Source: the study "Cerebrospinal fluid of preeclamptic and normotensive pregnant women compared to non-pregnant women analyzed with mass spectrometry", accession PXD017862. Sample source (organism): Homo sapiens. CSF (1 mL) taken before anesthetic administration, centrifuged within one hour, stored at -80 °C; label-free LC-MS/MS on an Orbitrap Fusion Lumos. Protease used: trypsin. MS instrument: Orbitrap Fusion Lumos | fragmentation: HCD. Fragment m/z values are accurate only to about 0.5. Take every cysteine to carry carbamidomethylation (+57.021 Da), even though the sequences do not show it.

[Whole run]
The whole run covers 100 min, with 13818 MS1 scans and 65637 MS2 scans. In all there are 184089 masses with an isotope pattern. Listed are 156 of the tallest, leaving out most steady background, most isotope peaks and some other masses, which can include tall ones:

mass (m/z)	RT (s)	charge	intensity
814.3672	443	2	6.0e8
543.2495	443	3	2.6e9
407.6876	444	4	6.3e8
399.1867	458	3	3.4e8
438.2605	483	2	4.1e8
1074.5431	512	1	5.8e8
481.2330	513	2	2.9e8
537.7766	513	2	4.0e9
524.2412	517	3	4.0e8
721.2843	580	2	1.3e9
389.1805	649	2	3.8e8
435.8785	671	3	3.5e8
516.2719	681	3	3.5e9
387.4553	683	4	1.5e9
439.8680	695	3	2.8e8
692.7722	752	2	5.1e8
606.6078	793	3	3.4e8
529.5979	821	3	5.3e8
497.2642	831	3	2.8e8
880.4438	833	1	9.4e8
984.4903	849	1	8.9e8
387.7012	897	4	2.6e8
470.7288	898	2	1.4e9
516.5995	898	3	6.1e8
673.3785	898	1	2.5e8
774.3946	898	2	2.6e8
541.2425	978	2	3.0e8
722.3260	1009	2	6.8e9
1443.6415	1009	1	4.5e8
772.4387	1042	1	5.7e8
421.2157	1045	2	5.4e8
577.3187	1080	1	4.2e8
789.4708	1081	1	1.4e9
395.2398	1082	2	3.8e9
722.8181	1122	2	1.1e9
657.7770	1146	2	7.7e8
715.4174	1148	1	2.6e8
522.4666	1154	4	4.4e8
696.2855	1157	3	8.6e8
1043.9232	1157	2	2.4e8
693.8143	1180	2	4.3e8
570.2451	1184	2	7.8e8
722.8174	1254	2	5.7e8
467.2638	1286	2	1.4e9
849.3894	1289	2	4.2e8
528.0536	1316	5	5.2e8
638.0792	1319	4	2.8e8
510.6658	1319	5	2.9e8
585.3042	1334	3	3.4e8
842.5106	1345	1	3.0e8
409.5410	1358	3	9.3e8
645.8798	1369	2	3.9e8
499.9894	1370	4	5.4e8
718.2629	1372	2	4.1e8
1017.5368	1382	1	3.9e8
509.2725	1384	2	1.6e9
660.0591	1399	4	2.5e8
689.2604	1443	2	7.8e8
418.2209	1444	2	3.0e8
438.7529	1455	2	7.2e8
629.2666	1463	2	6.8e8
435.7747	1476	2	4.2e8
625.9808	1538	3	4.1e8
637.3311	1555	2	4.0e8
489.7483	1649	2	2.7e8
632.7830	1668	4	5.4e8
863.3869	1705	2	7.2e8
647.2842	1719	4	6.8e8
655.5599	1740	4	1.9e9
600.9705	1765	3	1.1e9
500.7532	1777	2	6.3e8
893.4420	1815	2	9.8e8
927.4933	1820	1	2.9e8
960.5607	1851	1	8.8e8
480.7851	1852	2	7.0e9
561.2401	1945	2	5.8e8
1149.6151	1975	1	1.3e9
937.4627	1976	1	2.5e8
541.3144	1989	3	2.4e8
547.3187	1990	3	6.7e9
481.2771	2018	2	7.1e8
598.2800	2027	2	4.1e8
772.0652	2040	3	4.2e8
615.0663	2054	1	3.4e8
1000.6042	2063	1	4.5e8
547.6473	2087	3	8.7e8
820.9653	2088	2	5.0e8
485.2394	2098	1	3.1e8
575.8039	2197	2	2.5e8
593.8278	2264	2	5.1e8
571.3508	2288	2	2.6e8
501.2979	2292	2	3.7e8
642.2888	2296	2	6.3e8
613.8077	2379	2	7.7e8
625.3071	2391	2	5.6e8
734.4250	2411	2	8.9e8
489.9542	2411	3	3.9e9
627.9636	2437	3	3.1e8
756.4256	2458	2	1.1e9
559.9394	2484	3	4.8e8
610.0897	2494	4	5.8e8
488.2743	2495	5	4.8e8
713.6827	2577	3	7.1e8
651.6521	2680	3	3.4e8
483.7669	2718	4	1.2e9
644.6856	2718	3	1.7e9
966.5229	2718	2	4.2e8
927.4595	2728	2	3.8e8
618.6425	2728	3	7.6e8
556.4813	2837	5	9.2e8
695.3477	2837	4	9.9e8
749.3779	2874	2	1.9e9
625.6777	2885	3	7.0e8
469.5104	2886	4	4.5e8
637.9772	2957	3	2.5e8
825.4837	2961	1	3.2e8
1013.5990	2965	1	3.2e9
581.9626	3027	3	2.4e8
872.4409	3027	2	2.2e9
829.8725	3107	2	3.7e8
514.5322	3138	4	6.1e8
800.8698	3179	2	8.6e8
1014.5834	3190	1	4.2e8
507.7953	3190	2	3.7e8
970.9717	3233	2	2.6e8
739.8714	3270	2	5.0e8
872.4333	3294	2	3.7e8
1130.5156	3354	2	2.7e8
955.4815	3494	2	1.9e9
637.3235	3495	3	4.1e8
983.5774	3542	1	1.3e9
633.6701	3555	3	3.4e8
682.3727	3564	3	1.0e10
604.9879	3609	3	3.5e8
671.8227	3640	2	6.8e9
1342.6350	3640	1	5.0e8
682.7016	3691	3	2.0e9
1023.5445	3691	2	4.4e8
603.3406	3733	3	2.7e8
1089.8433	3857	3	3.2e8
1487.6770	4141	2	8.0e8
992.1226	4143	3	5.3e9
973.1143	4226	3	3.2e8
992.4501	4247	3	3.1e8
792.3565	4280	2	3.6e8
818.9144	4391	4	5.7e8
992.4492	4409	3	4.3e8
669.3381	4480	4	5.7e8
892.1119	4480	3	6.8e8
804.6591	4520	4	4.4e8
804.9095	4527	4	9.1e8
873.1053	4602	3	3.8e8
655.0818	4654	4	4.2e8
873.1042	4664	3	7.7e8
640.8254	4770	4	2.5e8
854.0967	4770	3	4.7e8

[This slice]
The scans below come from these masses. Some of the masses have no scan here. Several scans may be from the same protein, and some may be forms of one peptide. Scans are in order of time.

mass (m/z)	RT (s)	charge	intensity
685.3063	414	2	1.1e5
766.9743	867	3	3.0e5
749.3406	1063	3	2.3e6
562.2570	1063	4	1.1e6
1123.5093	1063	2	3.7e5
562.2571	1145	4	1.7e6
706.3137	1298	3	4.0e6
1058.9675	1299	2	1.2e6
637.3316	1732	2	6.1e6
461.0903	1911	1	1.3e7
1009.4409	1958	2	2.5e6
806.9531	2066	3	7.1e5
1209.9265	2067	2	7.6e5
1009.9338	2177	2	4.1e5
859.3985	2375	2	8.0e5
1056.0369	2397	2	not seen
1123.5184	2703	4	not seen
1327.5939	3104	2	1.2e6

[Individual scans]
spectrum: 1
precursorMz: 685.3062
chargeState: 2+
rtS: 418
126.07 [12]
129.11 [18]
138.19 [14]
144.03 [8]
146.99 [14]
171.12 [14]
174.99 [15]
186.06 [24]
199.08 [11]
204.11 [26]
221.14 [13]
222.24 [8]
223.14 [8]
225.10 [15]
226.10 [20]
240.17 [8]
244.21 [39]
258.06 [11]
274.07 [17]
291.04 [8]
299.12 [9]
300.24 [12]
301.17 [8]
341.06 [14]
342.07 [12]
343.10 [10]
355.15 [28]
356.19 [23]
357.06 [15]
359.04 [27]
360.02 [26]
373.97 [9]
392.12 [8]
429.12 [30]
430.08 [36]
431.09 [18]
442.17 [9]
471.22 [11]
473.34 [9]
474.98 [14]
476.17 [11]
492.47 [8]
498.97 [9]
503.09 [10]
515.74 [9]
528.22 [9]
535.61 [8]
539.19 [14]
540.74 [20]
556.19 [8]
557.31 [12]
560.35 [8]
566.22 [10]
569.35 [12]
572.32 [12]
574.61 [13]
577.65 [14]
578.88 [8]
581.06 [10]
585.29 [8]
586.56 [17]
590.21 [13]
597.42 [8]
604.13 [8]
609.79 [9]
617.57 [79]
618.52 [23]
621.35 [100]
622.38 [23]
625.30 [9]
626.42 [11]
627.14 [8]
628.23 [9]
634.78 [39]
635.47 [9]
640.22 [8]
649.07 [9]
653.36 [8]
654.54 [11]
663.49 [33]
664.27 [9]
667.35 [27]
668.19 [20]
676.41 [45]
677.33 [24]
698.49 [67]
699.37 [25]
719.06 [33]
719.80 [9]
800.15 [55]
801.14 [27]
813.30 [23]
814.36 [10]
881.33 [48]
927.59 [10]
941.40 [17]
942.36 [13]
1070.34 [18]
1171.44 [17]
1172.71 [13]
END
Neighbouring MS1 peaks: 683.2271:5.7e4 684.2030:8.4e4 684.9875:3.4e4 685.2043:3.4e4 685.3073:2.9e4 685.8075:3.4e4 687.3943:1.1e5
Assignments:
* 171.12 = a_2
* 174.99 = y_1
* 199.08 = b_2
* 300.24 = b_3
* 429.12 = b_4
* 471.22 = y_7(2+)
* 539.19 = b_5-H2O
* 557.31 = b_5
* 569.35 = y_4
* 634.78 = y_10(2+)
* 676.41 = precursor-H2O(2+)
* 698.49 = y_5
* 699.37 = y_5 13C
* 813.30 = y_6
* 814.36 = y_6 13C
* 941.40 = y_7
* 942.36 = y_7 13C
* 1070.34 = y_8
* 1171.44 = y_9
Proposed sequence: TPTEKDEYACR 99%
From: Beta-2-microglobulin (B2M, P61769)

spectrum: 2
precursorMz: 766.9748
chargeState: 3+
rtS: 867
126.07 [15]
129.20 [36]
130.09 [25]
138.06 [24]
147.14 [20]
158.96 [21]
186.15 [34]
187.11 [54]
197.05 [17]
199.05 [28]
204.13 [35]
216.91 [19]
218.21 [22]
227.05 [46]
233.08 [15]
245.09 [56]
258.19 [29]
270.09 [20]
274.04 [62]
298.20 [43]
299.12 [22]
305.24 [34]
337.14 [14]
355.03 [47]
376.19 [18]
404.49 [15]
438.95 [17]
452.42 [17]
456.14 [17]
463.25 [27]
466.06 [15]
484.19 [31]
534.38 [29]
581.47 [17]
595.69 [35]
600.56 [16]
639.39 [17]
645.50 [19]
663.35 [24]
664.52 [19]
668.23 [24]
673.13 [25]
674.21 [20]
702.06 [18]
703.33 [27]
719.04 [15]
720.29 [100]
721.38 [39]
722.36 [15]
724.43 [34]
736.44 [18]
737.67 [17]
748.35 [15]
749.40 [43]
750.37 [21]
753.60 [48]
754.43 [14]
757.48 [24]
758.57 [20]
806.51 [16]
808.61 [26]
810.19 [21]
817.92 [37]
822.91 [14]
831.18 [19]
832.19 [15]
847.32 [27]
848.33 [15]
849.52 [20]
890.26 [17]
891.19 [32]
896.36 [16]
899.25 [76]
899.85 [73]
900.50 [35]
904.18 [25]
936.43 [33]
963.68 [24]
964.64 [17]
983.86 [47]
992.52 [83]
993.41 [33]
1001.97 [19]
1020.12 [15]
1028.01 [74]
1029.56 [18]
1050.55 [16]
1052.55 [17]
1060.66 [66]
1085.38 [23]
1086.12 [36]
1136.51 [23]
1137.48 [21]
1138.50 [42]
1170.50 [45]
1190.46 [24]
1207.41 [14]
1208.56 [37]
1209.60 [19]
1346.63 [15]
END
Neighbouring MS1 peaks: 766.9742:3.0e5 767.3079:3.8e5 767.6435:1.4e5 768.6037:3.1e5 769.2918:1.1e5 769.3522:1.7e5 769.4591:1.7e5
Assignments:
* 129.20 = y_1-H2O
* 147.14 = y_1
* 218.21 = y_2
* 227.05 = b_2-H2O
* 245.09 = b_2
* 305.24 = y_3
* 376.19 = y_4
* 463.25 = y_5
* 484.19 = b_5-H2O
* 534.38 = y_6
* 663.35 = y_7
* 703.33 = y_8-NH3
* 720.29 = y_8
* 721.38 = y_8 13C
* 753.60 = y_15(2+)
* 817.92 = y_16(2+)
* 849.52 = y_9
* 899.25 = y_17(2+)
* 936.43 = y_10
* 992.52 = y_19(2+)
* 1028.01 = y_20(2+)
* 1050.55 = y_11
* 1085.38 = y_21(2+)
* 1208.56 = y_13
* 1209.60 = y_13 13C
Proposed sequence: EDAGEYECHASNSQ(deam)GQ(deam)ASASAK 80% / EDAGEYECHASN(deam)SQGQ(deam)ASASAK 15%
The peaks do not settle the modification site.
From: Insulin-like growth factor-binding protein 7 (IGFBP7, Q16270)

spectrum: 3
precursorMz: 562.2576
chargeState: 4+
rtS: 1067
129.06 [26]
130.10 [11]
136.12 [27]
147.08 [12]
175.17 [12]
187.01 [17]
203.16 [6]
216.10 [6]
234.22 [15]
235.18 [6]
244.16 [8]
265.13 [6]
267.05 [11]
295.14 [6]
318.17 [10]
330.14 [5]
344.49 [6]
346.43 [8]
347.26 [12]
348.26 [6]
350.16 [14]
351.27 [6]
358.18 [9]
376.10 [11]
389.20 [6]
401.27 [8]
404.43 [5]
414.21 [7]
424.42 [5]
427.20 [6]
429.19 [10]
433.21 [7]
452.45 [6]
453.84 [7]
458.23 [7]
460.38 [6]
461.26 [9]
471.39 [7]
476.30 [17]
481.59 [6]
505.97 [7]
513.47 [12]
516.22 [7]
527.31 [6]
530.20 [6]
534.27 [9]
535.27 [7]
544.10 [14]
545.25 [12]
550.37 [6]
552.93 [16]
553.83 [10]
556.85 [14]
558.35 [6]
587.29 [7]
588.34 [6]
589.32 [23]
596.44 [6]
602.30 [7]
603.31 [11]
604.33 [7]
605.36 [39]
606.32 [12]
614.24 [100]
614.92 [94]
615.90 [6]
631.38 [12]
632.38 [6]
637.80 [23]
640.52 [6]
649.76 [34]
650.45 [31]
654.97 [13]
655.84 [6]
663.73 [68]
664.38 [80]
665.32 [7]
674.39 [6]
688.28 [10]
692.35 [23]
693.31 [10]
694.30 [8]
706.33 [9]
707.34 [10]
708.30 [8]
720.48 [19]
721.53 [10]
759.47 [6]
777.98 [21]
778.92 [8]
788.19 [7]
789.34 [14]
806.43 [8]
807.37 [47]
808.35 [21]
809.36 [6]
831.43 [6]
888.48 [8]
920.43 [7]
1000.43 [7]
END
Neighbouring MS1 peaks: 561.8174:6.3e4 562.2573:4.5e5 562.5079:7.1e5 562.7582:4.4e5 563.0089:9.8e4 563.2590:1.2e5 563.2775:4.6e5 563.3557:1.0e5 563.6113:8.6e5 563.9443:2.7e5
Assignments:
* 147.08 = y_1
* 234.22 = y_2
* 347.26 = y_3
* 401.27 = a_4
* 429.19 = b_4
* 476.30 = y_4
* 513.47 = b_9(2+)
* 556.85 = b_10(2+)
* 558.35 = b_5
* 587.29 = y_5-H2O
* 605.36 = y_5
* 606.32 = y_5 13C
* 614.24 = b_11(2+)
* 654.97 = b_12-H2O(2+)
* 663.73 = b_12(2+)
* 674.39 = y_6-H2O
* 692.35 = y_6
* 693.31 = y_6 13C
* 720.48 = b_13(2+)
* 759.47 = b_7
* 777.98 = b_14(2+)
* 789.34 = y_7-H2O
* 807.37 = y_7
* 808.35 = y_7 13C
* 888.48 = b_8
* 920.43 = y_8
Proposed sequence: KANDESNEHSDVIDSQ(deam)ELSK 98%
From: Osteopontin (SPP1, P10451)

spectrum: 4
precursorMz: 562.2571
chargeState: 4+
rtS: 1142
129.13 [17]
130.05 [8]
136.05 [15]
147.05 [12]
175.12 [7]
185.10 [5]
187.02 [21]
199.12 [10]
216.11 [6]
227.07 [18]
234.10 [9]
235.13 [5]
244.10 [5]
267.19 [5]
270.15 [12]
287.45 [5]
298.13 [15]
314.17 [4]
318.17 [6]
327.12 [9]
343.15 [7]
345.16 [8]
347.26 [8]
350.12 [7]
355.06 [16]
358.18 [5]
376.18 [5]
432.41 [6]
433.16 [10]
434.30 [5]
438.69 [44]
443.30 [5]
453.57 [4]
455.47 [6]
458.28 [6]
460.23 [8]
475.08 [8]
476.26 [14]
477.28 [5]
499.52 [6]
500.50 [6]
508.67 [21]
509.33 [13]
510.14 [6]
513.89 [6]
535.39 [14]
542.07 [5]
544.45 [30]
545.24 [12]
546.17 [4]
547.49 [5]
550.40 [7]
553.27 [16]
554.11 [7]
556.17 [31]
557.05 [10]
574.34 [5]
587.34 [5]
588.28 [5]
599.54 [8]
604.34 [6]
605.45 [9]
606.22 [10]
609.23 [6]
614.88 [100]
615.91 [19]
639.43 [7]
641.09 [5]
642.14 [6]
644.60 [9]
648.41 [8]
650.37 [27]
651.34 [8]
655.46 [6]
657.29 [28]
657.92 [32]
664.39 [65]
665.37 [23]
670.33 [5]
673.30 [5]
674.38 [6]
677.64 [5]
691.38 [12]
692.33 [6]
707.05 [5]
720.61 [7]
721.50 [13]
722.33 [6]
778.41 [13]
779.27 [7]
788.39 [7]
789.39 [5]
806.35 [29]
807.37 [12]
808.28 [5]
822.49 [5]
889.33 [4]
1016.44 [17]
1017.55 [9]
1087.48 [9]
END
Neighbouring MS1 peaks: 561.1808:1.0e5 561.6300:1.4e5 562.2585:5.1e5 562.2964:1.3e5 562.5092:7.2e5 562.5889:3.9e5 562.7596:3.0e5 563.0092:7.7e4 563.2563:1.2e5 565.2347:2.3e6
Assignments:
* 129.13 = y_1-H2O
* 147.05 = y_1
* 216.11 = y_2-H2O
* 234.10 = y_2
* 314.17 = b_3
* 347.26 = y_3
* 458.28 = y_4-H2O
* 460.23 = y_8(2+)
* 476.26 = y_4
* 477.28 = y_4 13C
* 604.34 = y_5
* 614.88 = b_11(2+)
* 664.39 = b_12(2+)
* 691.38 = y_6
* 692.33 = y_6 13C
* 778.41 = b_14(2+)
* 788.39 = y_7-H2O
* 806.35 = y_7
* 807.37 = y_7 13C
* 889.33 = b_8
Proposed sequence: KANDESN(deam)EHSDVIDSQELSK 45% / KAN(deam)DESNEHSDVIDSQELSK 45%
The peaks do not settle the modification site.
From: Osteopontin (SPP1, P10451)

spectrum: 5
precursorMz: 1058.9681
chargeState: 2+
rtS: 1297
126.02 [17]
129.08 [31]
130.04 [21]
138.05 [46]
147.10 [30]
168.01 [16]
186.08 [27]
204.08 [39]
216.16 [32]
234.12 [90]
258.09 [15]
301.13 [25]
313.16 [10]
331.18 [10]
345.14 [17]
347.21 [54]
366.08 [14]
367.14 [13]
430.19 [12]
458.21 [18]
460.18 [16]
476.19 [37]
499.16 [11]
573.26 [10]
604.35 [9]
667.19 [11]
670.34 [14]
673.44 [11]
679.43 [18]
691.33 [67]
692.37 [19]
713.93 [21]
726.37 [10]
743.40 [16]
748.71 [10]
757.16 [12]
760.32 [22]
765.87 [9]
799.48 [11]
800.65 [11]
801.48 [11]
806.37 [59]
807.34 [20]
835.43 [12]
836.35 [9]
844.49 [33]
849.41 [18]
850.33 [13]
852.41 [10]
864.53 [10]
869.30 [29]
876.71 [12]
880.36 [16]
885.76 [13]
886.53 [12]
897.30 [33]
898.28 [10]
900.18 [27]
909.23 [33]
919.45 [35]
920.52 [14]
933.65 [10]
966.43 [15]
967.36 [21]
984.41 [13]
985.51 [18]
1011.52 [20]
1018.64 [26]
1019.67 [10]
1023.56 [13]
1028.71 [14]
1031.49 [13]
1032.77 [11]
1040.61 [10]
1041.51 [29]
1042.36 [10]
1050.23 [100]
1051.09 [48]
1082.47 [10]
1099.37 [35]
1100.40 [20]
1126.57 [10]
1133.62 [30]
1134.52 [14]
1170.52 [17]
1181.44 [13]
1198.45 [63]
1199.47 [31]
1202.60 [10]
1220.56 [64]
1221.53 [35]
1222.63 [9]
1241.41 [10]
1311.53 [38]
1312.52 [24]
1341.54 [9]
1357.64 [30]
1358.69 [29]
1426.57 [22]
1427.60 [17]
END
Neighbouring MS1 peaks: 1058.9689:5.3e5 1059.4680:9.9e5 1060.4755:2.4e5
Against scan 3, this peptide measures about 129.08 Da lighter. Shared peaks include that scan's y_1, y_2, y_3 and y_4.
Assignments:
* 129.08 = y_1-H2O
* 147.10 = y_1
* 168.01 = b_2-H2O
* 186.08 = b_2
* 216.16 = y_2-H2O
* 234.12 = y_2
* 301.13 = b_3
* 347.21 = y_3
* 430.19 = b_4
* 458.21 = y_4-H2O
* 476.19 = y_4
* 499.16 = b_5-H2O
* 604.35 = y_5
* 679.43 = y_12(2+)
* 691.33 = y_6
* 692.37 = y_6 13C
* 760.32 = b_7
* 806.37 = y_7
* 807.34 = y_7 13C
* 844.49 = y_15(2+)
* 869.30 = a_8
* 880.36 = b_8-NH3
* 897.30 = b_8
* 898.28 = b_8 13C
* 909.23 = y_16(2+)
* 919.45 = y_8
* 920.52 = y_8 13C
* 966.43 = y_17(2+) or b_9-H2O
* 967.36 = b_9-NH3
* 984.41 = b_9
* 1018.64 = y_9
* 1019.67 = y_9 13C
* 1023.56 = y_18(2+)
* 1050.23 = precursor-H2O(2+)
* 1099.37 = b_10
* 1100.40 = b_10 13C
* 1133.62 = y_10
* 1134.52 = y_10 13C
* 1181.44 = b_11-NH3
* 1198.45 = b_11
* 1199.47 = b_11 13C
* 1202.60 = y_11-H2O
* 1220.56 = y_11
* 1221.53 = y_11 13C
* 1311.53 = b_12
* 1312.52 = b_12 13C
* 1357.64 = y_12
* 1358.69 = y_12 13C
* 1426.57 = b_13
* 1427.60 = b_13 13C
Proposed sequence: ANDESNEHSDVIDSQELSK 99%
From: Osteopontin (SPP1, P10451)

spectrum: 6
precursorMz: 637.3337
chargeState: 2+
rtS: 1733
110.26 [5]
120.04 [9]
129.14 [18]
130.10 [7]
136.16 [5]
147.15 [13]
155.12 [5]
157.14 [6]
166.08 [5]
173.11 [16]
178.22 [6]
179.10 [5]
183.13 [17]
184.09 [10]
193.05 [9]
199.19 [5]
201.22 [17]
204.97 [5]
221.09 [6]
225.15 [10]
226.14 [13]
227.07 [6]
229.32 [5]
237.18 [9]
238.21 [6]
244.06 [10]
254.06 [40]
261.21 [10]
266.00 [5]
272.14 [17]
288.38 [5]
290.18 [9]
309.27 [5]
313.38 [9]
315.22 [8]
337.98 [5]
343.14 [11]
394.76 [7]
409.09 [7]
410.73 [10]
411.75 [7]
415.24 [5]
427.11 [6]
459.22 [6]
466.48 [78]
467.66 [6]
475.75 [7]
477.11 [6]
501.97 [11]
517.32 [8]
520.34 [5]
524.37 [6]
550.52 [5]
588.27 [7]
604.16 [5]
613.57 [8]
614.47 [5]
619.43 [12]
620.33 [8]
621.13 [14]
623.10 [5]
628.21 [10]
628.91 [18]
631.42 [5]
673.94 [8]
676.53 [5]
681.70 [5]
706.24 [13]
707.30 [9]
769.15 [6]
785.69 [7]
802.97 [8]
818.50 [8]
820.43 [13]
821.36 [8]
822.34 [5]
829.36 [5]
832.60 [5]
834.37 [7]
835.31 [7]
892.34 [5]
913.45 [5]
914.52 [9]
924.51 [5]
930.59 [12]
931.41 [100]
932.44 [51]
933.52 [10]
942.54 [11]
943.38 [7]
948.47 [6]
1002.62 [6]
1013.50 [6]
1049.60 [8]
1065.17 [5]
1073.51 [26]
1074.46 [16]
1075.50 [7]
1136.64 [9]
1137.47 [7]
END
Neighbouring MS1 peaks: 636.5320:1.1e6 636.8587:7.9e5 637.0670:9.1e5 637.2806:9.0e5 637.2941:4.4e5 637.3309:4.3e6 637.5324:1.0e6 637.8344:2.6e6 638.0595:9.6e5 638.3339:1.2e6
Assignments:
* 157.14 = y_1-H2O
* 173.11 = a_2
* 183.13 = b_2-H2O
* 201.22 = b_2
* 244.06 = a_3
* 254.06 = b_3-H2O
* 272.14 = b_3
* 315.22 = a_4
* 343.14 = b_4
* 466.48 = y_8(2+)
* 501.97 = y_9(2+)
* 628.21 = precursor-H2O(2+)
* 834.37 = y_7
* 913.45 = y_8-H2O
* 931.41 = y_8
* 932.44 = y_8 13C
* 1073.51 = y_10
* 1074.46 = y_10 13C
Proposed sequence: VTAAPQ(deam)SVCALR 75%
From: Alpha-2-macroglobulin (A2M, P01023), if the peptide is right

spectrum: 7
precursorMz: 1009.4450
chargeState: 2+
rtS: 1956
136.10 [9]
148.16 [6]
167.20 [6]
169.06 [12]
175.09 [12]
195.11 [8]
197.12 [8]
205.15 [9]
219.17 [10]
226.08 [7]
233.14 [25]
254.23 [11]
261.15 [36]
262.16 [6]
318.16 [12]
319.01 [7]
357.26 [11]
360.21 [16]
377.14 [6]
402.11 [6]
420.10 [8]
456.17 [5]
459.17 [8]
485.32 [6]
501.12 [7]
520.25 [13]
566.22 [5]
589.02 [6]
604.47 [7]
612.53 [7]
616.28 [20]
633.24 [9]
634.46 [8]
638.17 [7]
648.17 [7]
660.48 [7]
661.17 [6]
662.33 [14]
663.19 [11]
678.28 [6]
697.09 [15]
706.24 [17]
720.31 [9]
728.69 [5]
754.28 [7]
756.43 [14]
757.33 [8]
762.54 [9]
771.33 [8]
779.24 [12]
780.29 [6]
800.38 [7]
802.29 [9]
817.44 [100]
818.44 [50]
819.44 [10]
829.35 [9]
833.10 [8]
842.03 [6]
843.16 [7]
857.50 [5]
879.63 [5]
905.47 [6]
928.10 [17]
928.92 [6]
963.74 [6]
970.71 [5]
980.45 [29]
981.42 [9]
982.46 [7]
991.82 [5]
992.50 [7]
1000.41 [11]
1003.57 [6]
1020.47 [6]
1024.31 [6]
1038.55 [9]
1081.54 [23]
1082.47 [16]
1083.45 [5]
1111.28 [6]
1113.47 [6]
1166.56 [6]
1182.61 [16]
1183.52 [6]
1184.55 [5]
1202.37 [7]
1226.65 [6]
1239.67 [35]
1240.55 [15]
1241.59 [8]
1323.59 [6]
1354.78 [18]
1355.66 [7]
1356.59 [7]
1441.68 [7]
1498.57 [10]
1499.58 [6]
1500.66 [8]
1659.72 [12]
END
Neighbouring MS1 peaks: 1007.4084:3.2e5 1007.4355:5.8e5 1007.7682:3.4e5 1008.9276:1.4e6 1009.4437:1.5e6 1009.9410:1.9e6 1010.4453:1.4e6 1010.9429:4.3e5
Assignments:
* 175.09 = y_1
* 233.14 = a_2
* 261.15 = b_2
* 360.21 = b_3
* 520.25 = b_4
* 616.28 = y_5-NH3
* 633.24 = y_5
* 720.31 = y_6
* 779.24 = b_7
* 780.29 = b_7 13C
* 800.38 = y_7-NH3
* 817.44 = y_7
* 818.44 = y_7 13C
* 879.63 = y_16(2+)
* 928.10 = y_17(2+)
* 980.45 = y_8
* 981.42 = y_8 13C
* 1000.41 = precursor-H2O(2+)
* 1020.47 = b_10-H2O
* 1038.55 = b_10
* 1081.54 = y_9
* 1082.47 = y_9 13C
* 1182.61 = y_10
* 1239.67 = y_11
* 1240.55 = y_11 13C
* 1354.78 = y_12
* 1355.66 = y_12 13C
* 1441.68 = y_13
* 1498.57 = y_14
* 1499.58 = y_14 13C
Proposed sequence: YPVCGSDGTTYPSGCQLR 99%
From: Insulin-like growth factor-binding protein 7 (IGFBP7, Q16270)

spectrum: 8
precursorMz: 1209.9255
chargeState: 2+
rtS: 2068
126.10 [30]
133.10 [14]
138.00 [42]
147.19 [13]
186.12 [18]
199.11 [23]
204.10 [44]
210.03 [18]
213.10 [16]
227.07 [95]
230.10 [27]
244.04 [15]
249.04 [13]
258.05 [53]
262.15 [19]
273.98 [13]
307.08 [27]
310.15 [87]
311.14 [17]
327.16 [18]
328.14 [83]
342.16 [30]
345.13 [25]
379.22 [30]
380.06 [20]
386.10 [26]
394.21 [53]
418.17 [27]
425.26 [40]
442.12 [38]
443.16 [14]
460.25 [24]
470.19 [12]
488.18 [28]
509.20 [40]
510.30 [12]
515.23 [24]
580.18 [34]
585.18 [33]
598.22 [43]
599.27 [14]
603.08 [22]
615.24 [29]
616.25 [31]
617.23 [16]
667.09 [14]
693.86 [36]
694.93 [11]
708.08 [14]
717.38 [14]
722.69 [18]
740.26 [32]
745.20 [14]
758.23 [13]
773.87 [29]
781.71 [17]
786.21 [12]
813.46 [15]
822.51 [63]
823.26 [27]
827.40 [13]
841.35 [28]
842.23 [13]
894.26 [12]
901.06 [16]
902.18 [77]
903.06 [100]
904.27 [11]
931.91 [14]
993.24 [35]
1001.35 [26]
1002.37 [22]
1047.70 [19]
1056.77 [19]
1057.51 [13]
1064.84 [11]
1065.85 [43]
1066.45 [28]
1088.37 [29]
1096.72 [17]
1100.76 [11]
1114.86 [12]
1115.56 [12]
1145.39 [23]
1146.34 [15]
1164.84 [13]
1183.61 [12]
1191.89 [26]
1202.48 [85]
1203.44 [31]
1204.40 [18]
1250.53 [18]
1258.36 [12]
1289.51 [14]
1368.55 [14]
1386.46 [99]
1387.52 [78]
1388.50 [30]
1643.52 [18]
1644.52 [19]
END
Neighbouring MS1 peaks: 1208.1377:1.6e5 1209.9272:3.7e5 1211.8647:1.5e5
Assignments:
* 147.19 = y_1
* 307.08 = y_2
* 386.10 = b_3
* 394.21 = y_3
* 509.20 = y_4
* 510.30 = y_4 13C
* 515.23 = b_4
* 580.18 = y_5
* 598.22 = b_5-H2O
* 599.27 = b_5-H2O 13C
* 616.25 = b_5
* 617.23 = b_5 13C
* 693.86 = y_13(2+)
* 740.26 = y_6
* 758.23 = b_6-H2O
* 773.87 = y_14(2+)
* 822.51 = y_15(2+)
* 823.26 = y_7-H2O
* 841.35 = y_7
* 842.23 = y_7 13C
* 902.18 = y_16(2+)
* 1001.35 = y_8
* 1065.85 = y_19(2+)
* 1088.37 = y_9
* 1145.39 = y_10
* 1146.34 = y_10 13C
* 1202.48 = y_11
* 1203.44 = y_11 13C
* 1289.51 = y_12
* 1386.46 = y_13
* 1387.52 = y_13 13C
* 1643.52 = y_15
* 1644.52 = y_15 13C
Proposed sequence: (ac)-MDPETCPCPSGGSCTCADSCK 99%
From: Metallothionein-3 (MT3, P25713)

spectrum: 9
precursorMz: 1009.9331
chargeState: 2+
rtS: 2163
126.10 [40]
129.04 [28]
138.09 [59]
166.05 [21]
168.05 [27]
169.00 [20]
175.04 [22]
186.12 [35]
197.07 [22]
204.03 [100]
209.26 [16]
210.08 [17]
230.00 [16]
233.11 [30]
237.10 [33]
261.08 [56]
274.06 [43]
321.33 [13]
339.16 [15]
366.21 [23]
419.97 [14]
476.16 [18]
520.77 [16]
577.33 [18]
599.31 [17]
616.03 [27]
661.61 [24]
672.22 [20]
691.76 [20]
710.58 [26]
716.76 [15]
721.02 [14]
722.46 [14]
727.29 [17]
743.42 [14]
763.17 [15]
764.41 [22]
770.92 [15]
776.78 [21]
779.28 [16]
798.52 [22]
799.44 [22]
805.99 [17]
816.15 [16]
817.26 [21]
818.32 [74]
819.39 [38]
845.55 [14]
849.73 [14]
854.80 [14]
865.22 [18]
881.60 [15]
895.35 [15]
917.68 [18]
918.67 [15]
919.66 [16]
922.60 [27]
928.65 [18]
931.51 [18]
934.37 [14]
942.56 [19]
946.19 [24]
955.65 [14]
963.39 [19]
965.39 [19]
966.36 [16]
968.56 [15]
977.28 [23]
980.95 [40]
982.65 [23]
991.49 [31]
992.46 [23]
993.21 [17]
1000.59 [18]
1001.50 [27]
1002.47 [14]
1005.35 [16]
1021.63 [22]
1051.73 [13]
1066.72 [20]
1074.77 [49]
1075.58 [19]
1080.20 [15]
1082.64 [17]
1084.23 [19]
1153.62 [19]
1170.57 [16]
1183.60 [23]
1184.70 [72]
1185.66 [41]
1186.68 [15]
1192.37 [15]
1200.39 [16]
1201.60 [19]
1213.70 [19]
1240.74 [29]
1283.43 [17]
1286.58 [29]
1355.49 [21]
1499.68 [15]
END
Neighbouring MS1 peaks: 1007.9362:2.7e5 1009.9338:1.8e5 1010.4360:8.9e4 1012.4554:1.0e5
Compared with scan 7, this peptide measures about 0.98 Da heavier. Shared peaks include scan 7's b_2, b_7 and y_1.
Assignments:
* 175.04 = y_1
* 233.11 = a_2
* 261.08 = b_2
* 577.33 = y_4 or b_5
* 779.28 = b_7
* 818.32 = y_7
* 819.39 = y_7 13C
* 928.65 = y_17(2+)
* 963.39 = y_8-H2O
* 1082.64 = y_9
* 1183.60 = y_10
* 1201.60 = b_11
* 1355.49 = y_12
* 1499.68 = y_14
Proposed sequence: YPVCGSDGTTYPSGCQ(deam)LR 95%
From: Insulin-like growth factor-binding protein 7 (IGFBP7, Q16270)

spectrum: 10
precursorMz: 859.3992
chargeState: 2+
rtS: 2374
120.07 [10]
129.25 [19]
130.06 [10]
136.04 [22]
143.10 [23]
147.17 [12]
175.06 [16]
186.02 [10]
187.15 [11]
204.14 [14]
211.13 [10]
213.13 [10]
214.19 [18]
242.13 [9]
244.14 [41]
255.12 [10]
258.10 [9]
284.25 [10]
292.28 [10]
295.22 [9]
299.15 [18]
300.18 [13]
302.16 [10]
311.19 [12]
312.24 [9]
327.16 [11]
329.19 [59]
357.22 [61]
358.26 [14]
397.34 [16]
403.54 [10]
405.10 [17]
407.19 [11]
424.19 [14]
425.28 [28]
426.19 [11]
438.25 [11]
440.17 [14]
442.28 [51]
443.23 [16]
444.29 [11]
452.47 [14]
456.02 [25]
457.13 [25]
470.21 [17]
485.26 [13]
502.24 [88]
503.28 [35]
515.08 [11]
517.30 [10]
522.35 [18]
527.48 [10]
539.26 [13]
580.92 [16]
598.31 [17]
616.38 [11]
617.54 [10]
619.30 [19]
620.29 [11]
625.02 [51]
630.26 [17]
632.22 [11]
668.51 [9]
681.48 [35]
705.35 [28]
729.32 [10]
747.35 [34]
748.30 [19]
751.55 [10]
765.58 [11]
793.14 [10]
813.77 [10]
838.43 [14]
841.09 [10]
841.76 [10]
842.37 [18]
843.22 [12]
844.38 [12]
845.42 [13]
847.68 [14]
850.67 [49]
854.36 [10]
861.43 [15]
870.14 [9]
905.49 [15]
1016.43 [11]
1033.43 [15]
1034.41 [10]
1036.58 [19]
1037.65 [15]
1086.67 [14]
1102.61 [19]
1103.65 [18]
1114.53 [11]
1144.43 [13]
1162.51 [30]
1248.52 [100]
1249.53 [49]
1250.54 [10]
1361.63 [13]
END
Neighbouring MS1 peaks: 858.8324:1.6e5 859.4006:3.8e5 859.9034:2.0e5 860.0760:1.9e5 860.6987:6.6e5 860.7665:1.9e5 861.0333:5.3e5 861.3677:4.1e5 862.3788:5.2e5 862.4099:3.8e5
Assignments:
* 136.04 = imm(Y)
* 187.15 = b_2
* 244.14 = b_3
* 329.19 = a_4
* 357.22 = b_4
* 358.26 = b_4 13C
* 405.10 = y_4
* 442.28 = a_5
* 470.21 = b_5
* 502.24 = y_5
* 503.28 = y_5 13C
* 539.26 = a_6
* 625.02 = y_12(2+)
* 630.26 = y_6
* 681.48 = y_13(2+)
* 850.67 = precursor-H2O(2+)
* 1036.58 = y_10
* 1037.65 = y_10 13C
* 1248.52 = y_12
* 1249.53 = y_12 13C
* 1361.63 = y_13
Proposed sequence: GEGILPDGGEYKPPSDS 99%
From: Epsilon-sarcoglycan (SGCE, O43556)

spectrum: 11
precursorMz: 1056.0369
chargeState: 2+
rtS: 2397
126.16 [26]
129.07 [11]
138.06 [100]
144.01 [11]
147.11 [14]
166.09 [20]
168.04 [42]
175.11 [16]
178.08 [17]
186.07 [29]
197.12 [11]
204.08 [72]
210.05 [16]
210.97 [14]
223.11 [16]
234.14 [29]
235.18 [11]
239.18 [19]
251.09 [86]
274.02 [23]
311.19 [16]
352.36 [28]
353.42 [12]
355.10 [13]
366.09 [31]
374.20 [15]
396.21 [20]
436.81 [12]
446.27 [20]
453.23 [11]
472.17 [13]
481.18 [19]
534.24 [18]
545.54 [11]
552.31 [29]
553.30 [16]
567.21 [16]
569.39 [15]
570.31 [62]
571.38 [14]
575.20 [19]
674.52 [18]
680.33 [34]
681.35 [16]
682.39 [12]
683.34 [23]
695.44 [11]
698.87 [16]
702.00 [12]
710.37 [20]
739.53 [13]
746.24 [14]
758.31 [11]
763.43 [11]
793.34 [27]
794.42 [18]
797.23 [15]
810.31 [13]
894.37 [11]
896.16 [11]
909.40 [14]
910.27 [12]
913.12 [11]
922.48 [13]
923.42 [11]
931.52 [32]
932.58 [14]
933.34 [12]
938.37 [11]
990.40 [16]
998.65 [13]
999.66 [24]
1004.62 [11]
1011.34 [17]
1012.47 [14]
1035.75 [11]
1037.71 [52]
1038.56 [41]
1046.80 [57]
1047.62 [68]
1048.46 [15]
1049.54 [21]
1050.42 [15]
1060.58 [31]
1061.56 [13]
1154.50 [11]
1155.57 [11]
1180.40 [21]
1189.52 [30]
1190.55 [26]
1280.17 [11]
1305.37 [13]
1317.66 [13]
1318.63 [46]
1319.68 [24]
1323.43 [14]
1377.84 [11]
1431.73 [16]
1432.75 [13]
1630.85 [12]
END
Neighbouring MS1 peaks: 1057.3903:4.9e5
Assignments:
* 175.11 = y_1
* 223.11 = a_2
* 251.09 = b_2
* 446.27 = y_4
* 453.23 = a_4
* 481.18 = b_4
* 534.24 = b_5-H2O
* 552.31 = b_5
* 575.20 = y_5
* 674.52 = y_6
* 680.33 = b_6
* 681.35 = b_6 13C
* 793.34 = b_7
* 894.37 = a_8
* 922.48 = b_8
* 931.52 = y_9
* 932.58 = y_9 13C
* 999.66 = y_18(2+)
* 1046.80 = precursor-H2O(2+)
* 1060.58 = y_10
* 1061.56 = y_10 13C
* 1180.40 = b_10
* 1189.52 = y_11
* 1190.55 = y_11 13C
* 1318.63 = y_12
* 1319.68 = y_12 13C
* 1431.73 = y_13
* 1432.75 = y_13 13C
* 1630.85 = y_15
Proposed sequence: LHTEAQIQ(deam)EEGTVVELTGR 95%
From: Alpha-2-macroglobulin (A2M, P01023)

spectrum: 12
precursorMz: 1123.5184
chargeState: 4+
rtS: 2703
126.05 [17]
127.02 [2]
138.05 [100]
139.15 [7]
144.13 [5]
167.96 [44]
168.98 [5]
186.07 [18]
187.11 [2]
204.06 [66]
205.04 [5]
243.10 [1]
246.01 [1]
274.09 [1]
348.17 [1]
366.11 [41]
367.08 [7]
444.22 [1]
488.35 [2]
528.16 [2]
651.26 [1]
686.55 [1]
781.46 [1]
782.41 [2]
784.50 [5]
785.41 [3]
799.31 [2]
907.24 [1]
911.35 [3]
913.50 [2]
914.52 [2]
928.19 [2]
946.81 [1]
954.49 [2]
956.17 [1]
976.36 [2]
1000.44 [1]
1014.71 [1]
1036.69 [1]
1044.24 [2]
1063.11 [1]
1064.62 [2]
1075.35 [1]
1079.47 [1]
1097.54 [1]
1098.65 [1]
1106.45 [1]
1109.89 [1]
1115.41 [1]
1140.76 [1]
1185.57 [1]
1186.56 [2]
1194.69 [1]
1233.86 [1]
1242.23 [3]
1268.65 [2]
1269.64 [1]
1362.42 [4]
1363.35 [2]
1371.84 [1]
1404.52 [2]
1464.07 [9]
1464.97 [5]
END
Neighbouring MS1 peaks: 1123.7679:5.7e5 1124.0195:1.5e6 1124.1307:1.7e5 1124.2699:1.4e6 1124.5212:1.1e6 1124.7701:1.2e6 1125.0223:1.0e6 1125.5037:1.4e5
Assignments:
* 138.05 = y_2(2+)
* 186.07 = y_3-H2O(2+) or y_3-NH3(2+)
* 799.31 = y_7
* 976.36 = b_9-H2O
* 1464.07 = y_39(3+)
Proposed sequence: TSVSEM(ox)LETLSDDDFVNVASFNSNAQDVSCFQHLVQANVR at M+1 50% / TSVSEM(ox)LETLSDDDFVN(deam)VASFNSNAQDVSCFQHLVQANVR 5%
Deamidation and a 13C precursor both add about 1 Da.
From: Voltage-dependent calcium channel subunit alpha-2/delta-1 (CACNA2D1, P54289), if the peptide is right

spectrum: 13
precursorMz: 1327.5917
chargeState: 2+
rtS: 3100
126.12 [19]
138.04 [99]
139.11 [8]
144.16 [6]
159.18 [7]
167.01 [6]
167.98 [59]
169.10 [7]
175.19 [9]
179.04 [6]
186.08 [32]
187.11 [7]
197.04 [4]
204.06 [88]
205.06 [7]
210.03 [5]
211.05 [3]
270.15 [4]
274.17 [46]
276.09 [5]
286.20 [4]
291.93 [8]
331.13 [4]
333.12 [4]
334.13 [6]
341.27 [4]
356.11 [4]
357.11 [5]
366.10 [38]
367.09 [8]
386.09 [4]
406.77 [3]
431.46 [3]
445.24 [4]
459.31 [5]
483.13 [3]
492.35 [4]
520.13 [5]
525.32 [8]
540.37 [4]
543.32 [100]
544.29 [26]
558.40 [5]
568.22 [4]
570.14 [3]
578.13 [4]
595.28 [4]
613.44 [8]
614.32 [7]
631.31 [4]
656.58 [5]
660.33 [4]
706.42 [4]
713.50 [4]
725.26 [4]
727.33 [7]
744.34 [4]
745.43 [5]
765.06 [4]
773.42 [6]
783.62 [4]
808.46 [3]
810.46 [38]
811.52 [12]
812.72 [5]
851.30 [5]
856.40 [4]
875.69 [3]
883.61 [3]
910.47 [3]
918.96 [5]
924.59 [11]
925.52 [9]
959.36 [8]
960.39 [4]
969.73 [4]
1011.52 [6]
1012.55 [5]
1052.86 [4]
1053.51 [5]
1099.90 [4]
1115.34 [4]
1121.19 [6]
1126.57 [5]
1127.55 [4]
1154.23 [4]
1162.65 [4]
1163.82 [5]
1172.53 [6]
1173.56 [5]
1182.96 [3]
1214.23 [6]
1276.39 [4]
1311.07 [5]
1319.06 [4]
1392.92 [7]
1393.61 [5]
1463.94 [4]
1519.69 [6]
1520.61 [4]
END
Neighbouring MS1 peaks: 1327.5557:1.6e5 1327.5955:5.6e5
Assignments:
* 175.19 = y_1
* 274.17 = b_2
* 331.13 = b_3
* 333.12 = y_3
* 459.31 = b_4
* 525.32 = y_5-H2O
* 543.32 = y_5
* 544.29 = y_5 13C
* 613.44 = b_6-H2O
* 631.31 = b_6
* 656.58 = y_6
* 713.50 = y_7
* 727.33 = b_7-NH3
* 744.34 = b_7
* 810.46 = y_8
* 811.52 = y_8 13C
* 925.52 = y_9
Proposed sequence: WSGQTAICDNGAGYCSN(deam)PGIPIGTR at M+1 75% / WSGQTAICDN(deam)GAGYCSN(deam)PGIPIGTR 10%
Deamidation and a 13C precursor both add about 1 Da.
From: Complement factor B (CFB, P00751)

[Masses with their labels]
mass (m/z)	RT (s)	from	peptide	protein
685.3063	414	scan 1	TPTEKDEYACR	B2M
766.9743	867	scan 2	EDAGEYECHASNSQ(deam)GQ(deam)ASASAK (site uncertain)	IGFBP7
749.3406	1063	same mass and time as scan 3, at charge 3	KANDESNEHSDVIDSQ(deam)ELSK	SPP1
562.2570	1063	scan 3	KANDESNEHSDVIDSQ(deam)ELSK	SPP1
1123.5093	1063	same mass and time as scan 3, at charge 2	KANDESNEHSDVIDSQ(deam)ELSK	SPP1
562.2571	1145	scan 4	KANDESN(deam)EHSDVIDSQELSK (site uncertain)	SPP1
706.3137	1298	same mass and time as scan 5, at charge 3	ANDESNEHSDVIDSQELSK	SPP1
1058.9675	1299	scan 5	ANDESNEHSDVIDSQELSK	SPP1
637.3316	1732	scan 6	VTAAPQ(deam)SVCALR (uncertain)	A2M, if the peptide is right
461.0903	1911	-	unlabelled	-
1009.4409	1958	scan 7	YPVCGSDGTTYPSGCQLR	IGFBP7
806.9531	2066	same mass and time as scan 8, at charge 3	(ac)-MDPETCPCPSGGSCTCADSCK	MT3
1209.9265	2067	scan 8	(ac)-MDPETCPCPSGGSCTCADSCK	MT3
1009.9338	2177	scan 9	YPVCGSDGTTYPSGCQ(deam)LR	IGFBP7
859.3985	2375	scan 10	GEGILPDGGEYKPPSDS	SGCE
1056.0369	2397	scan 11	LHTEAQIQ(deam)EEGTVVELTGR	A2M
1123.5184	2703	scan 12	TSVSEM(ox)LETLSDDDFVNVASFNSNAQDVSCFQHLVQANVR at M+1 (only a guess)	CACNA2D1, if the peptide is right
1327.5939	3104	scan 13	WSGQTAICDNGAGYCSN(deam)PGIPIGTR at M+1 (uncertain)	CFB

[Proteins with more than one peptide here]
- Scans 2, 7 and 9: 2 peptides of Insulin-like growth factor-binding protein 7 (IGFBP7, Q16270). These scans cover residues 117-134 and 241-262 of its 282 residues.
- Scans 3, 4 and 5: 2 peptides of Osteopontin (SPP1, P10451). These scans cover residues 249-268 of its 314 residues.